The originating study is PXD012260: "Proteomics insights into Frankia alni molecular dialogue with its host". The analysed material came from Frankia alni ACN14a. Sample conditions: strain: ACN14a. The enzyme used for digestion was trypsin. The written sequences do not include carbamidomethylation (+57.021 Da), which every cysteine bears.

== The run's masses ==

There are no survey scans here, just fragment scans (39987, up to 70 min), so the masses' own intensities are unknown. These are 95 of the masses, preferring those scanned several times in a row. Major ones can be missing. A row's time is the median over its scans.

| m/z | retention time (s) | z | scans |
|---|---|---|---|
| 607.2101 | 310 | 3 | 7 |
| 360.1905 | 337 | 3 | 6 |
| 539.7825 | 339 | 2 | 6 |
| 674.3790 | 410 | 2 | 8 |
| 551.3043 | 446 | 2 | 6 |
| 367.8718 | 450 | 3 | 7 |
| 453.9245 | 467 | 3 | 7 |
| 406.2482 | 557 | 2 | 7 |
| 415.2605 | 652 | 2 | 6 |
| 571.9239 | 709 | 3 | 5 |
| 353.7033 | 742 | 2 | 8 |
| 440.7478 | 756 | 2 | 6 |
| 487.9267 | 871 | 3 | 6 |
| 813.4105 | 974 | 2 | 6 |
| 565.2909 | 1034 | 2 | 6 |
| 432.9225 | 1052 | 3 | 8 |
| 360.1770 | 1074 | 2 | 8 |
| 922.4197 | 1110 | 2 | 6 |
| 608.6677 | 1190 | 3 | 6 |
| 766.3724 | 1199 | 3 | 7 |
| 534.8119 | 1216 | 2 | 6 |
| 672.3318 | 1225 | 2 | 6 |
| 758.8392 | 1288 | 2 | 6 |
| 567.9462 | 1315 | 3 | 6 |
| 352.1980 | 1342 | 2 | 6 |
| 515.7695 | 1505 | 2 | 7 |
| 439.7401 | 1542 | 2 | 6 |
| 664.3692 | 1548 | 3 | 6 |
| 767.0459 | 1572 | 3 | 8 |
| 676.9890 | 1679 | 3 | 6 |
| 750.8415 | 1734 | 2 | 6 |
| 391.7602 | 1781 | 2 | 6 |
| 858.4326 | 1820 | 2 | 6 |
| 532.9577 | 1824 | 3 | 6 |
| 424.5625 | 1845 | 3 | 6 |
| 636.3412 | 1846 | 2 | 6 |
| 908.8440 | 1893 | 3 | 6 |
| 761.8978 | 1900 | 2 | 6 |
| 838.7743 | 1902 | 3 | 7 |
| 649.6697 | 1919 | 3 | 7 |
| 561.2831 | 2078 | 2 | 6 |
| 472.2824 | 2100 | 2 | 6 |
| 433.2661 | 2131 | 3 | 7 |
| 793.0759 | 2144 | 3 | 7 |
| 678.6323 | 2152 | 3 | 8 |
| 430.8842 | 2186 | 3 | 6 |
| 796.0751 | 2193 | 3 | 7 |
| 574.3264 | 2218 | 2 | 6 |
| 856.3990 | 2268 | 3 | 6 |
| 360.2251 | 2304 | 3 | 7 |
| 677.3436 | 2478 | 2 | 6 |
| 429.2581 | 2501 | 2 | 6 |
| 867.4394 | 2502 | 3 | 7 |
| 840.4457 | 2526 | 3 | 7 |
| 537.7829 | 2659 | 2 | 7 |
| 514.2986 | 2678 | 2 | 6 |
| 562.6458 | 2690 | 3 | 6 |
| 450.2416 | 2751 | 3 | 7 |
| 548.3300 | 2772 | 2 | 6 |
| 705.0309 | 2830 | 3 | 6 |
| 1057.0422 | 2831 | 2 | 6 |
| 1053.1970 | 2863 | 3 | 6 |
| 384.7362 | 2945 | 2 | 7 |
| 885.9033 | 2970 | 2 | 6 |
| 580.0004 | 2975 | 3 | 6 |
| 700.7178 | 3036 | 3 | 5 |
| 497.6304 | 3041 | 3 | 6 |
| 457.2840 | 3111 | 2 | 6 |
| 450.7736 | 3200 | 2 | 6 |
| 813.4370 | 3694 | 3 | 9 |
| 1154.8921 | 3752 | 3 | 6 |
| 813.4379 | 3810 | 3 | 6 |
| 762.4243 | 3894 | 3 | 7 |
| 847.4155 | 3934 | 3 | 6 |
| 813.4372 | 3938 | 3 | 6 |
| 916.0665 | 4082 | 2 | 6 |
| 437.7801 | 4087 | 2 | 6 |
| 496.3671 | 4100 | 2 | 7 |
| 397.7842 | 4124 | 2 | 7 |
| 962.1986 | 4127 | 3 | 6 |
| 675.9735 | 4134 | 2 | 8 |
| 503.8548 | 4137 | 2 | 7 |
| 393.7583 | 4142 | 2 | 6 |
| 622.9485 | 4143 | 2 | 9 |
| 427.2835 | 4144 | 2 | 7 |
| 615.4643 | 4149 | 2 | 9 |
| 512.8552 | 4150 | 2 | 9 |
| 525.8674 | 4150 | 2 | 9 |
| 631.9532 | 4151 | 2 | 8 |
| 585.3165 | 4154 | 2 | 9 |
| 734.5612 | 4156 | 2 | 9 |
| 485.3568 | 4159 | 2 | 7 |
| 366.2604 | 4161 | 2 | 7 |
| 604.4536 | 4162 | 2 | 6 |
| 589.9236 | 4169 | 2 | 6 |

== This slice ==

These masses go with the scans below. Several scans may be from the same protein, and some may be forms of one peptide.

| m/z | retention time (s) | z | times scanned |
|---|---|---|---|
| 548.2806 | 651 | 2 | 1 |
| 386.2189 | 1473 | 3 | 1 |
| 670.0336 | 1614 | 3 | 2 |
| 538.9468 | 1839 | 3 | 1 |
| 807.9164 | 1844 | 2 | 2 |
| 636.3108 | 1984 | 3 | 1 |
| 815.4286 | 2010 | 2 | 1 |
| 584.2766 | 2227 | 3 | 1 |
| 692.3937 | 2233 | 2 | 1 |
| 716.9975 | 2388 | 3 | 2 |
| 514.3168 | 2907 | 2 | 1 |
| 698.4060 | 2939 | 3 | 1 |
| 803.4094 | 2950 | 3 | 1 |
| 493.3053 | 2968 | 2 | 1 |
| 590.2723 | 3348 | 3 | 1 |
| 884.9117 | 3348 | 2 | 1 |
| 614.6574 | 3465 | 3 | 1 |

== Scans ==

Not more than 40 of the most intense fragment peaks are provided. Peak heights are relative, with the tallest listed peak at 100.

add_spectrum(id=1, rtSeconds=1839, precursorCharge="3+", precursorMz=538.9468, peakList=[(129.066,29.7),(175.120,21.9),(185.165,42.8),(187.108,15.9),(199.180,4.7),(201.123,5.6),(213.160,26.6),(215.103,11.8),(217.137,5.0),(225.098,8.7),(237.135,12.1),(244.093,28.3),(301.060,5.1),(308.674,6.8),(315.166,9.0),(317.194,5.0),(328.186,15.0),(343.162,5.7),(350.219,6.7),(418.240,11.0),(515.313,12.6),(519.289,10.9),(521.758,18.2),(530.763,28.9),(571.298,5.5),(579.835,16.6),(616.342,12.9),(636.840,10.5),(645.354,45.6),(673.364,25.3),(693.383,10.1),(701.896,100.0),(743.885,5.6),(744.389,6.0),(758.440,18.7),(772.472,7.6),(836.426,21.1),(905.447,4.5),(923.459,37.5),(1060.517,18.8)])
Peak annotations:
- y1, 175.120
- y3, 317.194
- y4, 418.240
- y5, 519.289
- y6, 616.342
- y6++, 308.674
- y7, 673.364
- y8, 836.426
- y9, 923.459
- y10, 1060.517
- y10++, 530.763
- y12++, 636.840
- y14++, 743.885
- b2, 129.066
- b3, 244.093
- b4, 343.162
- y9-H2O, 905.447
- y10-H2O++, 521.758
- y11-H2O++, 571.298
- a4, 315.166
- int(VL-CO), 185.165
- int(DV-CO), 187.108
- int(VL), 213.160
- int(DV), 215.103
- int(HS), 225.098
- int(VH), 237.135
- int(DVL), 328.186
- int(LVH), 350.219
- y14++ iso1, 744.389
Sequence: GADVLVHSYGPTTAAR [high]
Protein: Acyl-CoA transferases/carnitine dehydratase (FRAAL4675, Q0RGR9)

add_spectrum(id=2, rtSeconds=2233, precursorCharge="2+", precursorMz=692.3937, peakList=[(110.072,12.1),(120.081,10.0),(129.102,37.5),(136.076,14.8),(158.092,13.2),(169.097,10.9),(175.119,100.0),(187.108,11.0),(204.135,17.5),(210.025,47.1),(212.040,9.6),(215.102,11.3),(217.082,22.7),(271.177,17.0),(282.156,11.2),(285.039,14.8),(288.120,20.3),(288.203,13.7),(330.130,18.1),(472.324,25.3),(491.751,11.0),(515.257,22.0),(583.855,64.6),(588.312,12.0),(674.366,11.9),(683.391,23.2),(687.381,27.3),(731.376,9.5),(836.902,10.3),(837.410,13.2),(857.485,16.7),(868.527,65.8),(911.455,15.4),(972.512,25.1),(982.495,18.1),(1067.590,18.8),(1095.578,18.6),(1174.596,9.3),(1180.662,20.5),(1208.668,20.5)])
Peak annotations:
- y1, 175.119
- y2, 288.203
- y4, 472.324
- y8, 868.527
- y11++, 583.855
- b2, 217.082
- b3, 288.120
- b5, 515.257
- b9, 911.455
- b10, 982.495
- b10++, 491.751
- b11, 1095.578
- b12, 1208.668
- y1-NH3, 158.092
- y2-NH3, 271.177
- a11, 1067.590
- a12, 1180.662
- int(PA), 169.097
Sequence: SEAARPAVEALLR picked at isotope +1 [high]
Protein: Acyl-CoA transferases/carnitine dehydratase (FRAAL4675, Q0RGR9)

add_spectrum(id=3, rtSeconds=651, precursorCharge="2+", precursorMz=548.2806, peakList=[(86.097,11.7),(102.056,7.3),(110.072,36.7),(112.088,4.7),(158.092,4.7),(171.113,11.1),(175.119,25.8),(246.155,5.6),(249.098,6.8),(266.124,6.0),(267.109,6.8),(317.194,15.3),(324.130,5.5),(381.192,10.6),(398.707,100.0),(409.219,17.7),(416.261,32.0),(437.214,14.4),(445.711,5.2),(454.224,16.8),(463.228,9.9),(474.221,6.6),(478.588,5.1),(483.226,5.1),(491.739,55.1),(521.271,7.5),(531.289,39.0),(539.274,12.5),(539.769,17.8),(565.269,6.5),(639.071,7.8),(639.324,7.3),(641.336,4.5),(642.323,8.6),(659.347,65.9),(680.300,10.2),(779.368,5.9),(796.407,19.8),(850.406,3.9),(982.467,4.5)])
Peak annotations:
- y1, 175.119
- y2, 246.155
- y3, 317.194
- y4, 416.261
- y5, 531.289
- y6, 659.347
- y7, 796.407
- y7++, 398.707
- y8++, 463.228
- y9, 982.467
- y9++, 491.739
- b2, 171.113
- b4, 437.214
- b5, 565.269
- b6, 680.300
- b7, 779.368
- b8, 850.406
- y1-NH3, 158.092
- y6-H2O, 641.336
- y6-NH3, 642.323
- y8-H2O++, 454.224
- y9-NH3++, 483.226
- a4, 409.219
- precursor-H2O++, 539.274
- precursor-NH3++, 539.769
- int(EH-H2O), 249.098
- int(HQ), 266.124
- int(EH), 267.109
- int(GEH), 324.130
- imm L/I, 86.097
- imm E, 102.056
- imm H, 110.072
- imm R-NH3, 112.088
Sequence: LGEHQDVAAR [high]
Protein: Acyl-CoA transferases/carnitine dehydratase (FRAAL4675, Q0RGR9)

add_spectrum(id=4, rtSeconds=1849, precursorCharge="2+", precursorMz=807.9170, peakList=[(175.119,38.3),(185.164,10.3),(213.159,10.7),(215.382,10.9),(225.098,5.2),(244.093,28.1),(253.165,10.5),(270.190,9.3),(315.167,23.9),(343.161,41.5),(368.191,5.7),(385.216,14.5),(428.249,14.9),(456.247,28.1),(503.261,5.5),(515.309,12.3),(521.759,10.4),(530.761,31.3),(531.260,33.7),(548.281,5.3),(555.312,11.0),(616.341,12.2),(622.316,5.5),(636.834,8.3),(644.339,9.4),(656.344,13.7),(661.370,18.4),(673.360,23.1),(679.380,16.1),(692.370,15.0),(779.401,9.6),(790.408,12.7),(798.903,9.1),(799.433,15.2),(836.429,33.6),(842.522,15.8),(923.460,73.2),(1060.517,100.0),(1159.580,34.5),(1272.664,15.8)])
The same neutral mass as scan 1, in a different charge state and at about the same time. Recurring here: scan 1's y1, y6, y7, y8, y9, y10, y10++ and y12++.
Peak annotations:
- y1, 175.119
- y6, 616.341
- y7, 673.360
- y8, 836.429
- y9, 923.460
- y10, 1060.517
- y10++, 530.761
- y11, 1159.580
- y12, 1272.664
- y12++, 636.834
- b3, 244.093
- b4, 343.161
- b5, 456.247
- b6, 555.312
- b7, 692.370
- b8, 779.401
- y7-NH3, 656.344
- y10-H2O++, 521.759
- a4, 315.167
- a5, 428.249
- precursor-H2O++, 798.903
- int(VL-CO), 185.164
- int(VL), 213.159
- int(HS), 225.098
- y10++ iso1, 531.260
Sequence: GADVLVHSYGPTTAAR [high]
Protein: Acyl-CoA transferases/carnitine dehydratase (FRAAL4675, Q0RGR9)

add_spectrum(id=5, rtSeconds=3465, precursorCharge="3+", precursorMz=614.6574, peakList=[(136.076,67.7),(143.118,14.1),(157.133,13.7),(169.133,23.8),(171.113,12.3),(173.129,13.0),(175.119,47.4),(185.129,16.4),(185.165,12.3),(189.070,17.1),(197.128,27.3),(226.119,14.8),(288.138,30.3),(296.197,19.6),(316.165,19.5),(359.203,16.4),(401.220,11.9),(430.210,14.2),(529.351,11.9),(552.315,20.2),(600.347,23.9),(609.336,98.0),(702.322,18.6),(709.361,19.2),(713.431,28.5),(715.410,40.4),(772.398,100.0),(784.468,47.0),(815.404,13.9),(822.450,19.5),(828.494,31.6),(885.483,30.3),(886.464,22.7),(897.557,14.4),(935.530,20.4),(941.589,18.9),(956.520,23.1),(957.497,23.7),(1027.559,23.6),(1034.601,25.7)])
Peak annotations:
- y1, 175.119
- y4, 552.315
- y5, 609.336
- y6, 772.398
- y7, 885.483
- y8, 956.520
- y9, 1027.559
- b4, 430.210
- b7, 702.322
- b8, 815.404
- int(GI-CO), 143.118
- int(IA-CO), 157.133
- int(GI), 171.113
- int(IA), 185.129
- int(PQ), 226.119
- imm Y, 136.076
Sequence: FGPQSQGIAALYGYLTR [high]
Protein: Resuscitation-promoting factor core lysozyme-like domain-containing protein (FRAAL6658, Q0RBA5)
Probably co-isolated: MGVLLADVAARL (2+), giving b2 189.070, b3 288.138, b4 401.220, y7 715.410, y8 828.494

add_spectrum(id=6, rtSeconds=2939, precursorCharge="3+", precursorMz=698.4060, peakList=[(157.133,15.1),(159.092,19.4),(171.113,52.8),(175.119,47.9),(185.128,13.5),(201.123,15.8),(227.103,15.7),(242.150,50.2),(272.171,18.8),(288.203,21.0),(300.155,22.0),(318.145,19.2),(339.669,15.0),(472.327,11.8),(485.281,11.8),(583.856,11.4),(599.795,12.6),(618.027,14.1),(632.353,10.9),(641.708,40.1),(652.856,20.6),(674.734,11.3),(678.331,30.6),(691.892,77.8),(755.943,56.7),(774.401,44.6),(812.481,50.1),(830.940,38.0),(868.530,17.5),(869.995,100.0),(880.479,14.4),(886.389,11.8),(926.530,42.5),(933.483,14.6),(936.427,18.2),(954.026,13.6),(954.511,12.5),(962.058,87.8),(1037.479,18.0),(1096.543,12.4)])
Peak annotations:
- y1, 175.119
- y2, 288.203
- y4, 472.327
- y8, 868.530
- y11++, 583.856
- y13++, 691.892
- y14++, 755.943
- y15++, 812.481
- y16++, 869.995
- y17++, 926.530
- y17+++, 618.027
- y18++, 962.058
- y18+++, 641.708
- b2, 171.113
- b3, 242.150
- int(AL-CO), 157.133
- int(AL), 185.128
- int(ALD), 300.155
Sequence: AVALDLKSEAARPAVEALLR [high]
Protein: Acyl-CoA transferases/carnitine dehydratase (FRAAL4675, Q0RGR9)

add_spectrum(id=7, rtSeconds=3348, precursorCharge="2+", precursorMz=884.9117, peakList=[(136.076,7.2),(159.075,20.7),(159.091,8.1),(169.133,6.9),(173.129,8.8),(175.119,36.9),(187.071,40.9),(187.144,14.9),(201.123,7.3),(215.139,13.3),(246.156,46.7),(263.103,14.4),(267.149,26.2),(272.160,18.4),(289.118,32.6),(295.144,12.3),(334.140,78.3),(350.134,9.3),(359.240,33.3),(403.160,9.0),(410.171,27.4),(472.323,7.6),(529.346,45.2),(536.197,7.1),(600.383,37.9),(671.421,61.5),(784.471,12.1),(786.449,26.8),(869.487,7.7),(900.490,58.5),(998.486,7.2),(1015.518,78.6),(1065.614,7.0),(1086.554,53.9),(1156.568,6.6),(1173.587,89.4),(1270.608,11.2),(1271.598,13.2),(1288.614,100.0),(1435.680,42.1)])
Peak annotations:
- y1, 175.119
- y2, 246.156
- y3, 359.240
- y4, 472.323
- y5, 529.346
- y6, 600.383
- y7, 671.421
- y8, 786.449
- y9, 900.490
- y10, 1015.518
- y11, 1086.554
- y12, 1173.587
- y13, 1288.614
- y14, 1435.680
- b2, 187.071
- b3, 334.140
- y10-NH3, 998.486
- y12-NH3, 1156.568
- y13-H2O, 1270.608
- y13-NH3, 1271.598
- a2, 159.075
- int(FD), 263.103
- int(FF-CO), 267.149
- int(FF), 295.144
- int(FDS), 350.134
- int(FFD), 410.171
Sequence: DAFFDSADNDAAGLIAR [high]
Protein: Acyl-CoA transferases/carnitine dehydratase (FRAAL4675, Q0RGR9)

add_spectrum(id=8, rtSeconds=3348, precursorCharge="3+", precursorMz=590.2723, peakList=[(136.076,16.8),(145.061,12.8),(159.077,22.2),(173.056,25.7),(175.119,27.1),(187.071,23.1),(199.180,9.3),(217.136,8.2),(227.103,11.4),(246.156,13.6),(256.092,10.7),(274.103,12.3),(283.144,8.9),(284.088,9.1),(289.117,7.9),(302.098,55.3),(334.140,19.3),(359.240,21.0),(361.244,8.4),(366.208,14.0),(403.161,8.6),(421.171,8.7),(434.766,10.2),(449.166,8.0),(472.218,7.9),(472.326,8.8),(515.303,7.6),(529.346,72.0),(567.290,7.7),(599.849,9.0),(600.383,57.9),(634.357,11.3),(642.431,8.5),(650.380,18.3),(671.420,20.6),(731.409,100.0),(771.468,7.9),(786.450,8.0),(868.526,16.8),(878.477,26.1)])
Same neutral mass as scan 7, in a different charge state and at about the same time. Shared peaks include scan 7's y1, y2, y3, y4, y5, y6, y7 and y8.
Peak annotations:
- y1, 175.119
- y2, 246.156
- y3, 359.240
- y4, 472.326
- y5, 529.346
- y6, 600.383
- y7, 671.420
- y8, 786.450
- b2, 187.071
- b3, 334.140
- a2, 159.077
- int(DSA-H2O), 256.092
- int(DSA), 274.103
- int(FDSA), 421.171
Sequence: DAFFDSADNDAAGLIAR [fairly high]
Protein: Acyl-CoA transferases/carnitine dehydratase (FRAAL4675, Q0RGR9)

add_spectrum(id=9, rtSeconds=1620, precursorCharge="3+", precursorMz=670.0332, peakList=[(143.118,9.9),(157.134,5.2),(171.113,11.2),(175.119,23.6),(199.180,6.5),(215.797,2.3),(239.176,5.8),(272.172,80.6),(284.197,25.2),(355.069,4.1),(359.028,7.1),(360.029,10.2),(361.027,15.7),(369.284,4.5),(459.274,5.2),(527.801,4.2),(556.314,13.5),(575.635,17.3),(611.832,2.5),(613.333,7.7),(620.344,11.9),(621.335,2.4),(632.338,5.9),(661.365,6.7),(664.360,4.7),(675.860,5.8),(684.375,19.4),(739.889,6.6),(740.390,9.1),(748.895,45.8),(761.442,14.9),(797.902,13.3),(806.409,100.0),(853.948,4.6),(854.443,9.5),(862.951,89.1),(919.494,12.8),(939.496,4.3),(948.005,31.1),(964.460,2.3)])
Peak annotations:
- y1, 175.119
- y7, 761.442
- y8++, 459.274
- y9++, 527.801
- y10++, 556.314
- y11++, 620.344
- y12++, 684.375
- y13++, 748.895
- y14++, 806.409
- y15++, 862.951
- y15+++, 575.635
- y16++, 919.494
- y16+++, 613.333
- y17++, 948.005
- y17+++, 632.338
- b2, 171.113
- b3, 284.197
- y11-NH3++, 611.832
- y12-NH3++, 675.860
- y13-H2O++, 739.889
- y14-NH3++, 797.902
- y15-H2O++, 853.948
- y15-NH3++, 854.443
- y17-NH3++, 939.496
- a2, 143.118
- precursor-NH3+++, 664.360
- y13-H2O++ iso1, 740.390
Sequence: LGILDEQQGHRPGPVHVR [high]
Protein: Acyl-CoA transferases/carnitine dehydratase (FRAAL4675, Q0RGR9)

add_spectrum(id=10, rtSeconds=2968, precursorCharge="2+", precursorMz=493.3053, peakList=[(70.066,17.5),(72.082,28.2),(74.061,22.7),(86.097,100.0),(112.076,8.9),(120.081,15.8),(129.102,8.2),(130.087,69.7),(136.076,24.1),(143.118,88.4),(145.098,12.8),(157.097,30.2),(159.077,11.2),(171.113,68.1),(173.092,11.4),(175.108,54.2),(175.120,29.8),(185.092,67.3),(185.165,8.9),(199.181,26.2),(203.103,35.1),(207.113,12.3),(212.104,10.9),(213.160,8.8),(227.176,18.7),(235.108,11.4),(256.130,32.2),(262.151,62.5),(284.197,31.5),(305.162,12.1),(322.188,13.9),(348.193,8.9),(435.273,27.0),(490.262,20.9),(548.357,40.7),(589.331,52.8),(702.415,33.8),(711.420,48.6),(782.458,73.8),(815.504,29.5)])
Peak annotations:
- y1, 175.120
- y2, 262.151
- y4, 490.262
- y5, 589.331
- y6, 702.415
- y7, 815.504
- b2, 171.113
- b3, 284.197
- a2, 143.118
- int(VL-CO), 185.165
- int(LL-CO), 199.181
- int(VL), 213.160
- int(LL), 227.176
- imm V, 72.082
- imm L/I, 86.097
Sequence: AVLLVLDSR [high]
Protein: Uncharacterized protein (FRAAL4551, Q0RH40)
Probably co-isolated: TTAYLLFR (2+), giving b2 203.103, y2 322.188, y3 435.273, y4 548.357, y5 711.420, y6 782.458

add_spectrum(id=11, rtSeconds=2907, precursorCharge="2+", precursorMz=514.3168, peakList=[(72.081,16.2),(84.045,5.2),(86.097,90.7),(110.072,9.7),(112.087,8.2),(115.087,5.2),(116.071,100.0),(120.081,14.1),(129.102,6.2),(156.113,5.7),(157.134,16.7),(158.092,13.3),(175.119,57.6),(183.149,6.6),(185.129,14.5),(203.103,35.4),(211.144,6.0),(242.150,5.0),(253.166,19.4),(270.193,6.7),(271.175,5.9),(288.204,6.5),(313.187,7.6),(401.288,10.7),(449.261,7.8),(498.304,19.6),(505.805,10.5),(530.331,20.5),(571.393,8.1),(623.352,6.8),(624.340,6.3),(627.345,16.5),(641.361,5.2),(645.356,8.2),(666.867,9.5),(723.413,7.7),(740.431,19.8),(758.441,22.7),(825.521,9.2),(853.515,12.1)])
Peak annotations:
- y1, 175.119
- y2, 288.204
- y3, 401.288
- y4, 530.331
- y5, 645.356
- y6, 758.441
- b2, 270.193
- b4, 498.304
- b5, 627.345
- b6, 740.431
- b7, 853.515
- y1-NH3, 158.092
- y2-NH3, 271.175
- y7-NH3++, 449.261
- b2-NH3, 253.166
- a7, 825.521
- precursor-NH3++, 505.805
- imm E-H2O, 84.045
- imm L/I, 86.097
- imm R-NH3, 112.087
Sequence: LRLDELLR [high]
Protein: Acyl-CoA transferases/carnitine dehydratase (FRAAL4675, Q0RGR9)

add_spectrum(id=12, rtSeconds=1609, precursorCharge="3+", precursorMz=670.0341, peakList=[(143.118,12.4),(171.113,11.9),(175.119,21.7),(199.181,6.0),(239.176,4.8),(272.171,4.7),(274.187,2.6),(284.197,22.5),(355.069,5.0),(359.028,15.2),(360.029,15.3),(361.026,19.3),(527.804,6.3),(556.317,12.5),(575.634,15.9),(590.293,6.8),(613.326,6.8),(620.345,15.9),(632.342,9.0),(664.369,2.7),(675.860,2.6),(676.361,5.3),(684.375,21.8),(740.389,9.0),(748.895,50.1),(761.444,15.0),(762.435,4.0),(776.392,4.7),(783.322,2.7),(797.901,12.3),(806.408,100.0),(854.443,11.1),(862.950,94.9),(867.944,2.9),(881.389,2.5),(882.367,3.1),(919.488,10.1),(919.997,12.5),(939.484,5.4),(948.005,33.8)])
The same precursor as scan 9 and at about the same time. Shared peaks include scan 9's y12++, y13++, y14++, y15++, y15+++, y16++, y17++ and y17+++.
Peak annotations:
- y1, 175.119
- y2, 274.187
- y7, 761.444
- y9++, 527.804
- y10++, 556.317
- y11++, 620.345
- y12++, 684.375
- y13++, 748.895
- y14++, 806.408
- y15++, 862.950
- y15+++, 575.634
- y16++, 919.488
- y17++, 948.005
- y17+++, 632.342
- b2, 171.113
- b3, 284.197
- y12-NH3++, 675.860
- y13-NH3++, 740.389
- y14-NH3++, 797.901
- y15-NH3++, 854.443
- y17-NH3++, 939.484
- a2, 143.118
- y16++ iso1, 919.997
Sequence: LGILDEQQGHRPGPVHVR [high]
Protein: Acyl-CoA transferases/carnitine dehydratase (FRAAL4675, Q0RGR9)

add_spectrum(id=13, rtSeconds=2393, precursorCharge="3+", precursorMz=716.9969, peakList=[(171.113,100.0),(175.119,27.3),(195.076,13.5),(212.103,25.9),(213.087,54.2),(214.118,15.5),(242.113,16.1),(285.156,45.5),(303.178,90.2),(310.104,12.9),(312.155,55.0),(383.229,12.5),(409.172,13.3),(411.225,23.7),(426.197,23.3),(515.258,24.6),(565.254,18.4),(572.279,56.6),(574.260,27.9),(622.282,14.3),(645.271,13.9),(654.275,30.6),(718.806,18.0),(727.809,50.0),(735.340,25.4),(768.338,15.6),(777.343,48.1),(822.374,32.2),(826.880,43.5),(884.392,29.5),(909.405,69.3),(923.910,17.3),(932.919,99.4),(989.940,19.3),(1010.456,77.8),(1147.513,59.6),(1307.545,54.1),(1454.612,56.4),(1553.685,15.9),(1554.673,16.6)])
Peak annotations:
- y1, 175.119
- y3, 303.178
- y5, 515.258
- y6, 572.279
- y7, 735.340
- y8, 822.374
- y9, 909.405
- y10, 1010.456
- y11, 1147.513
- y11++, 574.260
- y12, 1307.545
- y12++, 654.275
- y13, 1454.612
- y13++, 727.809
- y14, 1553.685
- y14++, 777.343
- y15++, 826.880
- y16++, 884.392
- y17++, 932.919
- y17+++, 622.282
- y18++, 989.940
- b2, 171.113
- b3, 285.156
- b17++, 923.910
- y11-H2O++, 565.254
- y12-H2O++, 645.271
- y13-H2O++, 718.806
- y14-H2O++, 768.338
- int(NP), 212.103
- int(PD), 213.087
- int(VN), 214.118
- int(PDV), 312.155
- int(PDVV), 411.225
- int(VNPD), 426.197
Sequence: AVNPDVVFCHTSSYGPDGAR [high]
Protein: Acyl-CoA transferases/carnitine dehydratase (FRAAL4675, Q0RGR9)

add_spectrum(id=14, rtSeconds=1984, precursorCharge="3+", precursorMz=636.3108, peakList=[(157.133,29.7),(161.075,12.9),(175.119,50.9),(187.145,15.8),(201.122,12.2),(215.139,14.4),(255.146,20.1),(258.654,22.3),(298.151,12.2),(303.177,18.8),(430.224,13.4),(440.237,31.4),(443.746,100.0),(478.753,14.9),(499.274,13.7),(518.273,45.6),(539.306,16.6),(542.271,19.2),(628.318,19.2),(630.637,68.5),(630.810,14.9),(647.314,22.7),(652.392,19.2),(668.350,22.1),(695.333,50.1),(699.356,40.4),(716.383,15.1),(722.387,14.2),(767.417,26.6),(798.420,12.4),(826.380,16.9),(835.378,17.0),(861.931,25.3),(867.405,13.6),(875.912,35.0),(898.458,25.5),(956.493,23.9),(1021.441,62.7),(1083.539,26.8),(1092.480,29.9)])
Peak annotations:
- y1, 175.119
- y4++, 258.654
- y6, 716.383
- y8++, 443.746
- y12++, 630.810
- y13++, 695.333
- y15++, 826.380
- y16++, 875.912
- b4, 518.273
- b5, 647.314
- b7, 835.378
- b9, 1021.441
- b10, 1092.480
- y4-NH3, 499.274
- y5-NH3, 628.318
- y6-NH3, 699.356
- y7-NH3, 798.420
- y16-NH3++, 867.405
- precursor-NH3+++, 630.637
Sequence: RVFDEMGADAVAEANRR [high]
Protein: Acyl-CoA transferases/carnitine dehydratase (FRAAL4675, Q0RGR9)

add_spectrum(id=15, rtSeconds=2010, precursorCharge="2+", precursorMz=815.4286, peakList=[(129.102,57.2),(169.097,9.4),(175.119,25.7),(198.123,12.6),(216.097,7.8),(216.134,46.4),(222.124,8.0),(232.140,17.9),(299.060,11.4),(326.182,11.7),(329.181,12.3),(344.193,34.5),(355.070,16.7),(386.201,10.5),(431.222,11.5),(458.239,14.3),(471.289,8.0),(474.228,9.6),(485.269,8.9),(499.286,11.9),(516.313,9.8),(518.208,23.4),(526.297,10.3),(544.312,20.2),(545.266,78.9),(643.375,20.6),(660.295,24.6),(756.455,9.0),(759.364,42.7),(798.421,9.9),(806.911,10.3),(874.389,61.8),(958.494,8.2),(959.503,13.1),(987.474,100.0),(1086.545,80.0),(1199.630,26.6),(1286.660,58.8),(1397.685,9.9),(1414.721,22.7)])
Peak annotations:
- y1, 175.119
- y2, 232.140
- y4, 458.239
- y5, 545.266
- y6, 660.295
- y7, 759.364
- y8, 874.389
- y9, 987.474
- y10, 1086.545
- y11, 1199.630
- y12, 1286.660
- y13, 1414.721
- b2, 216.134
- b3, 344.193
- b4, 431.222
- b5, 544.312
- b6, 643.375
- b7, 756.455
- y13-NH3, 1397.685
- b2-H2O, 198.123
- b3-H2O, 326.182
- b5-H2O, 526.297
- a5, 516.313
- precursor-NH3++, 806.911
- int(QS), 216.097
- int(QSL), 329.181
Sequence: SKQSLVLDVDSPEGR [high]
Protein: Acyl-CoA transferases/carnitine dehydratase (FRAAL4675, Q0RGR9)

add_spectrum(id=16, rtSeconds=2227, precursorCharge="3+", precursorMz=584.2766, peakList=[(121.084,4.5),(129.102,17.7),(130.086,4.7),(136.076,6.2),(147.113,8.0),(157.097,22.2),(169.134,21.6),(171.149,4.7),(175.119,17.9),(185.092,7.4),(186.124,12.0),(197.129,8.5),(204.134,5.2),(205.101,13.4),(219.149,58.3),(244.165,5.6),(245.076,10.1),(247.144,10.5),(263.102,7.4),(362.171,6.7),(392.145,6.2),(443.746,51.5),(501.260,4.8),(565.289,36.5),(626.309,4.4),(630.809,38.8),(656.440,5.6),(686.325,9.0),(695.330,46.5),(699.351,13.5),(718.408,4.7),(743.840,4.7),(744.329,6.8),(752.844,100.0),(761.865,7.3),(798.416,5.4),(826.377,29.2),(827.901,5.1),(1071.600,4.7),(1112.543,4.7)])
Against scan 14, the neutral mass is about 156.10 Da lighter. The peaks in common include that scan's y1, y8++, y12++, y13++ and y15++. Moved by the same mass: scan 14's b4 to 362.171 (b3 here).
Peak annotations:
- y1, 175.119
- y8++, 443.746
- y9++, 501.260
- y11++, 565.289
- y12++, 630.809
- y13++, 695.330
- y14++, 752.844
- y15++, 826.377
- b2, 247.144
- b3, 362.171
- y6-NH3, 699.351
- y7-NH3, 798.416
- y11-NH3, 1112.543
- y13-H2O++, 686.325
- y14-H2O++, 743.840
- y14-NH3++, 744.329
- a2, 219.149
- int(DE), 245.076
- int(FD), 263.102
- int(FDE), 392.145
Sequence: VFDEMGADAVAEANRR [high]
Protein: Acyl-CoA transferases/carnitine dehydratase (FRAAL4675, Q0RGR9)

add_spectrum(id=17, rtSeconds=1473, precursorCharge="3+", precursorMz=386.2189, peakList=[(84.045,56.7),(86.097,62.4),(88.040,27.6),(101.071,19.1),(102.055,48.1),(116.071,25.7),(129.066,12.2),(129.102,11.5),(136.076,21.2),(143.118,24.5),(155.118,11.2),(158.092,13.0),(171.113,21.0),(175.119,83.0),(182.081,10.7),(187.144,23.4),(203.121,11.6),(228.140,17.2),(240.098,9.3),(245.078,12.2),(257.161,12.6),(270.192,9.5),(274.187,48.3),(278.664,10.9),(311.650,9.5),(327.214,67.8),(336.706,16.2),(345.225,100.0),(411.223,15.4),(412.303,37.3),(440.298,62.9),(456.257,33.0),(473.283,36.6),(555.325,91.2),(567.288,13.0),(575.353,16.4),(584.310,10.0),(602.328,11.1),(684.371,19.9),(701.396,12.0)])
Peak annotations:
- y1, 175.119
- y2, 274.187
- y3, 345.225
- y4, 473.283
- y5, 602.328
- b2, 270.192
- b3, 327.214
- b4, 440.298
- b5, 555.325
- b6, 684.371
- y1-NH3, 158.092
- y2-NH3, 257.161
- y4-NH3, 456.257
- y5-H2O, 584.310
- a4, 412.303
- int(LG-CO), 143.118
- int(LG), 171.113
- int(DE), 245.078
- imm E-H2O, 84.045
- imm L/I, 86.097
- imm D, 88.040
- imm Q, 101.071
- imm E, 102.055
Sequence: RLGLDEQAVR [high]
Protein: Acyl-CoA transferases/carnitine dehydratase (FRAAL4675, Q0RGR9)

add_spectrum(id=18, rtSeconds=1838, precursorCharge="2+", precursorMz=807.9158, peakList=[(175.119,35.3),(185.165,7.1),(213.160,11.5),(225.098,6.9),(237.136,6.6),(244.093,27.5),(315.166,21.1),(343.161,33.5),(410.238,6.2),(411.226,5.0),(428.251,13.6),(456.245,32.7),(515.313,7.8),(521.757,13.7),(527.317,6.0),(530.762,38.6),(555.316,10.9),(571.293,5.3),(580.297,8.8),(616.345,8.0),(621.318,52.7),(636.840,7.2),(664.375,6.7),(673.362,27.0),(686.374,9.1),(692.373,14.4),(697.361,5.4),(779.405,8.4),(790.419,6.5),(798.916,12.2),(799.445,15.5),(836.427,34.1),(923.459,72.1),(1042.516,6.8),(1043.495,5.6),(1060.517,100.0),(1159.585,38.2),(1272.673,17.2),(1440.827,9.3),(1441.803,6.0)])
Same neutral mass as scan 1, at another charge and at about the same time. The peaks in common include scan 1's y1, y6, y7, y8, y9, y10, y10++ and y12++.
Peak annotations:
- y1, 175.119
- y6, 616.345
- y7, 673.362
- y8, 836.427
- y9, 923.459
- y10, 1060.517
- y10++, 530.762
- y11, 1159.585
- y11++, 580.297
- y12, 1272.673
- y12++, 636.840
- y13++, 686.374
- b3, 244.093
- b4, 343.161
- b5, 456.245
- b6, 555.316
- b7, 692.373
- b8, 779.405
- y10-H2O, 1042.516
- y10-NH3, 1043.495
- y10-H2O++, 521.757
- y11-H2O++, 571.293
- a4, 315.166
- a5, 428.251
- a6, 527.317
- a7, 664.375
- precursor-H2O++, 798.916
- int(VL-CO), 185.165
- int(VL), 213.160
- int(HS), 225.098
- int(VH), 237.136
Sequence: GADVLVHSYGPTTAAR [high]
Protein: Acyl-CoA transferases/carnitine dehydratase (FRAAL4675, Q0RGR9)

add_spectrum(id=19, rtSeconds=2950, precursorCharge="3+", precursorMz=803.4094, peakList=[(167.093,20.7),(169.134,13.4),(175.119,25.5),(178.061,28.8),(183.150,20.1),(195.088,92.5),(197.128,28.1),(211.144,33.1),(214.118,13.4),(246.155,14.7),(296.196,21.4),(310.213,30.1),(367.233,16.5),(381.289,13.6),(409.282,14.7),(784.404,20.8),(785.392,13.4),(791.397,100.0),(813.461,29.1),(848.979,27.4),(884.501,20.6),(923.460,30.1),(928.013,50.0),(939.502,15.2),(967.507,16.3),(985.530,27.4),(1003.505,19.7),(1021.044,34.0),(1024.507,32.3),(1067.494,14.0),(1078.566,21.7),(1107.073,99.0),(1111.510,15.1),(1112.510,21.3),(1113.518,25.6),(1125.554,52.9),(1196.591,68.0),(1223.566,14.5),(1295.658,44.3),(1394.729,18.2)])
Peak annotations:
- y1, 175.119
- y15++, 813.461
- y16++, 848.979
- y17++, 884.501
- y18++, 928.013
- y19++, 985.530
- y20++, 1021.044
- y21++, 1078.566
- y22++, 1107.073
- b2, 195.088
- a2, 167.093
Sequence: GHGDADSAAGGPVESLRFPLQGLR picked at isotope +1 [fairly high]
Protein: Acyl-CoA transferases/carnitine dehydratase (FRAAL4675, Q0RGR9)

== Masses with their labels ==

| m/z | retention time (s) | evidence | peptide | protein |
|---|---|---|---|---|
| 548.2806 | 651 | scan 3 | LGEHQDVAAR | Acyl-CoA transferases/carnitine dehydratase (Q0RGR9) |
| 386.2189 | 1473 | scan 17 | RLGLDEQAVR | Acyl-CoA transferases/carnitine dehydratase (Q0RGR9) |
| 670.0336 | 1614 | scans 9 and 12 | LGILDEQQGHRPGPVHVR | Acyl-CoA transferases/carnitine dehydratase (Q0RGR9) |
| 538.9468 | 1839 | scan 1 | GADVLVHSYGPTTAAR | Acyl-CoA transferases/carnitine dehydratase (Q0RGR9) |
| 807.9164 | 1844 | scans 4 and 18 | GADVLVHSYGPTTAAR | Acyl-CoA transferases/carnitine dehydratase (Q0RGR9) |
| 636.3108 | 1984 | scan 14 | RVFDEMGADAVAEANRR | Acyl-CoA transferases/carnitine dehydratase (Q0RGR9) |
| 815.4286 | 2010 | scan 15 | SKQSLVLDVDSPEGR | Acyl-CoA transferases/carnitine dehydratase (Q0RGR9) |
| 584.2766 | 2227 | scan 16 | VFDEMGADAVAEANRR | Acyl-CoA transferases/carnitine dehydratase (Q0RGR9) |
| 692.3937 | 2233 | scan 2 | SEAARPAVEALLR picked at isotope +1 | Acyl-CoA transferases/carnitine dehydratase (Q0RGR9) |
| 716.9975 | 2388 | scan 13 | AVNPDVVFCHTSSYGPDGAR | Acyl-CoA transferases/carnitine dehydratase (Q0RGR9) |
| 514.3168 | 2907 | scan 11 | LRLDELLR | Acyl-CoA transferases/carnitine dehydratase (Q0RGR9) |
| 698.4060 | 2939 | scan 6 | AVALDLKSEAARPAVEALLR | Acyl-CoA transferases/carnitine dehydratase (Q0RGR9) |
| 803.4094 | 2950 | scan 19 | GHGDADSAAGGPVESLRFPLQGLR picked at isotope +1 | Acyl-CoA transferases/carnitine dehydratase (Q0RGR9) |
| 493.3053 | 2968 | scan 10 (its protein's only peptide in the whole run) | AVLLVLDSR | Uncharacterized protein (Q0RH40) (rests on one peptide) |
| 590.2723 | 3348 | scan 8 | DAFFDSADNDAAGLIAR | Acyl-CoA transferases/carnitine dehydratase (Q0RGR9) |
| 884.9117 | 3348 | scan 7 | DAFFDSADNDAAGLIAR | Acyl-CoA transferases/carnitine dehydratase (Q0RGR9) |
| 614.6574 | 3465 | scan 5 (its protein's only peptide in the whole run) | FGPQSQGIAALYGYLTR | Resuscitation-promoting factor core lysozyme-like domain-containing protein (Q0RBA5) (rests on one peptide) |

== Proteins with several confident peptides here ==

- Scans 1, 2, 3, 4, 6, 7, 8, 9, 11, 12, 13, 14, 15, 16, 17, 18 and 19: 13 peptides of Acyl-CoA transferases/carnitine dehydratase (FRAAL4675, Q0RGR9). These scans cover residues 72-110, 153-170, 265-281, 374-383, 397-420, 471-490, 506-535 and 705-721 of its 790 residues.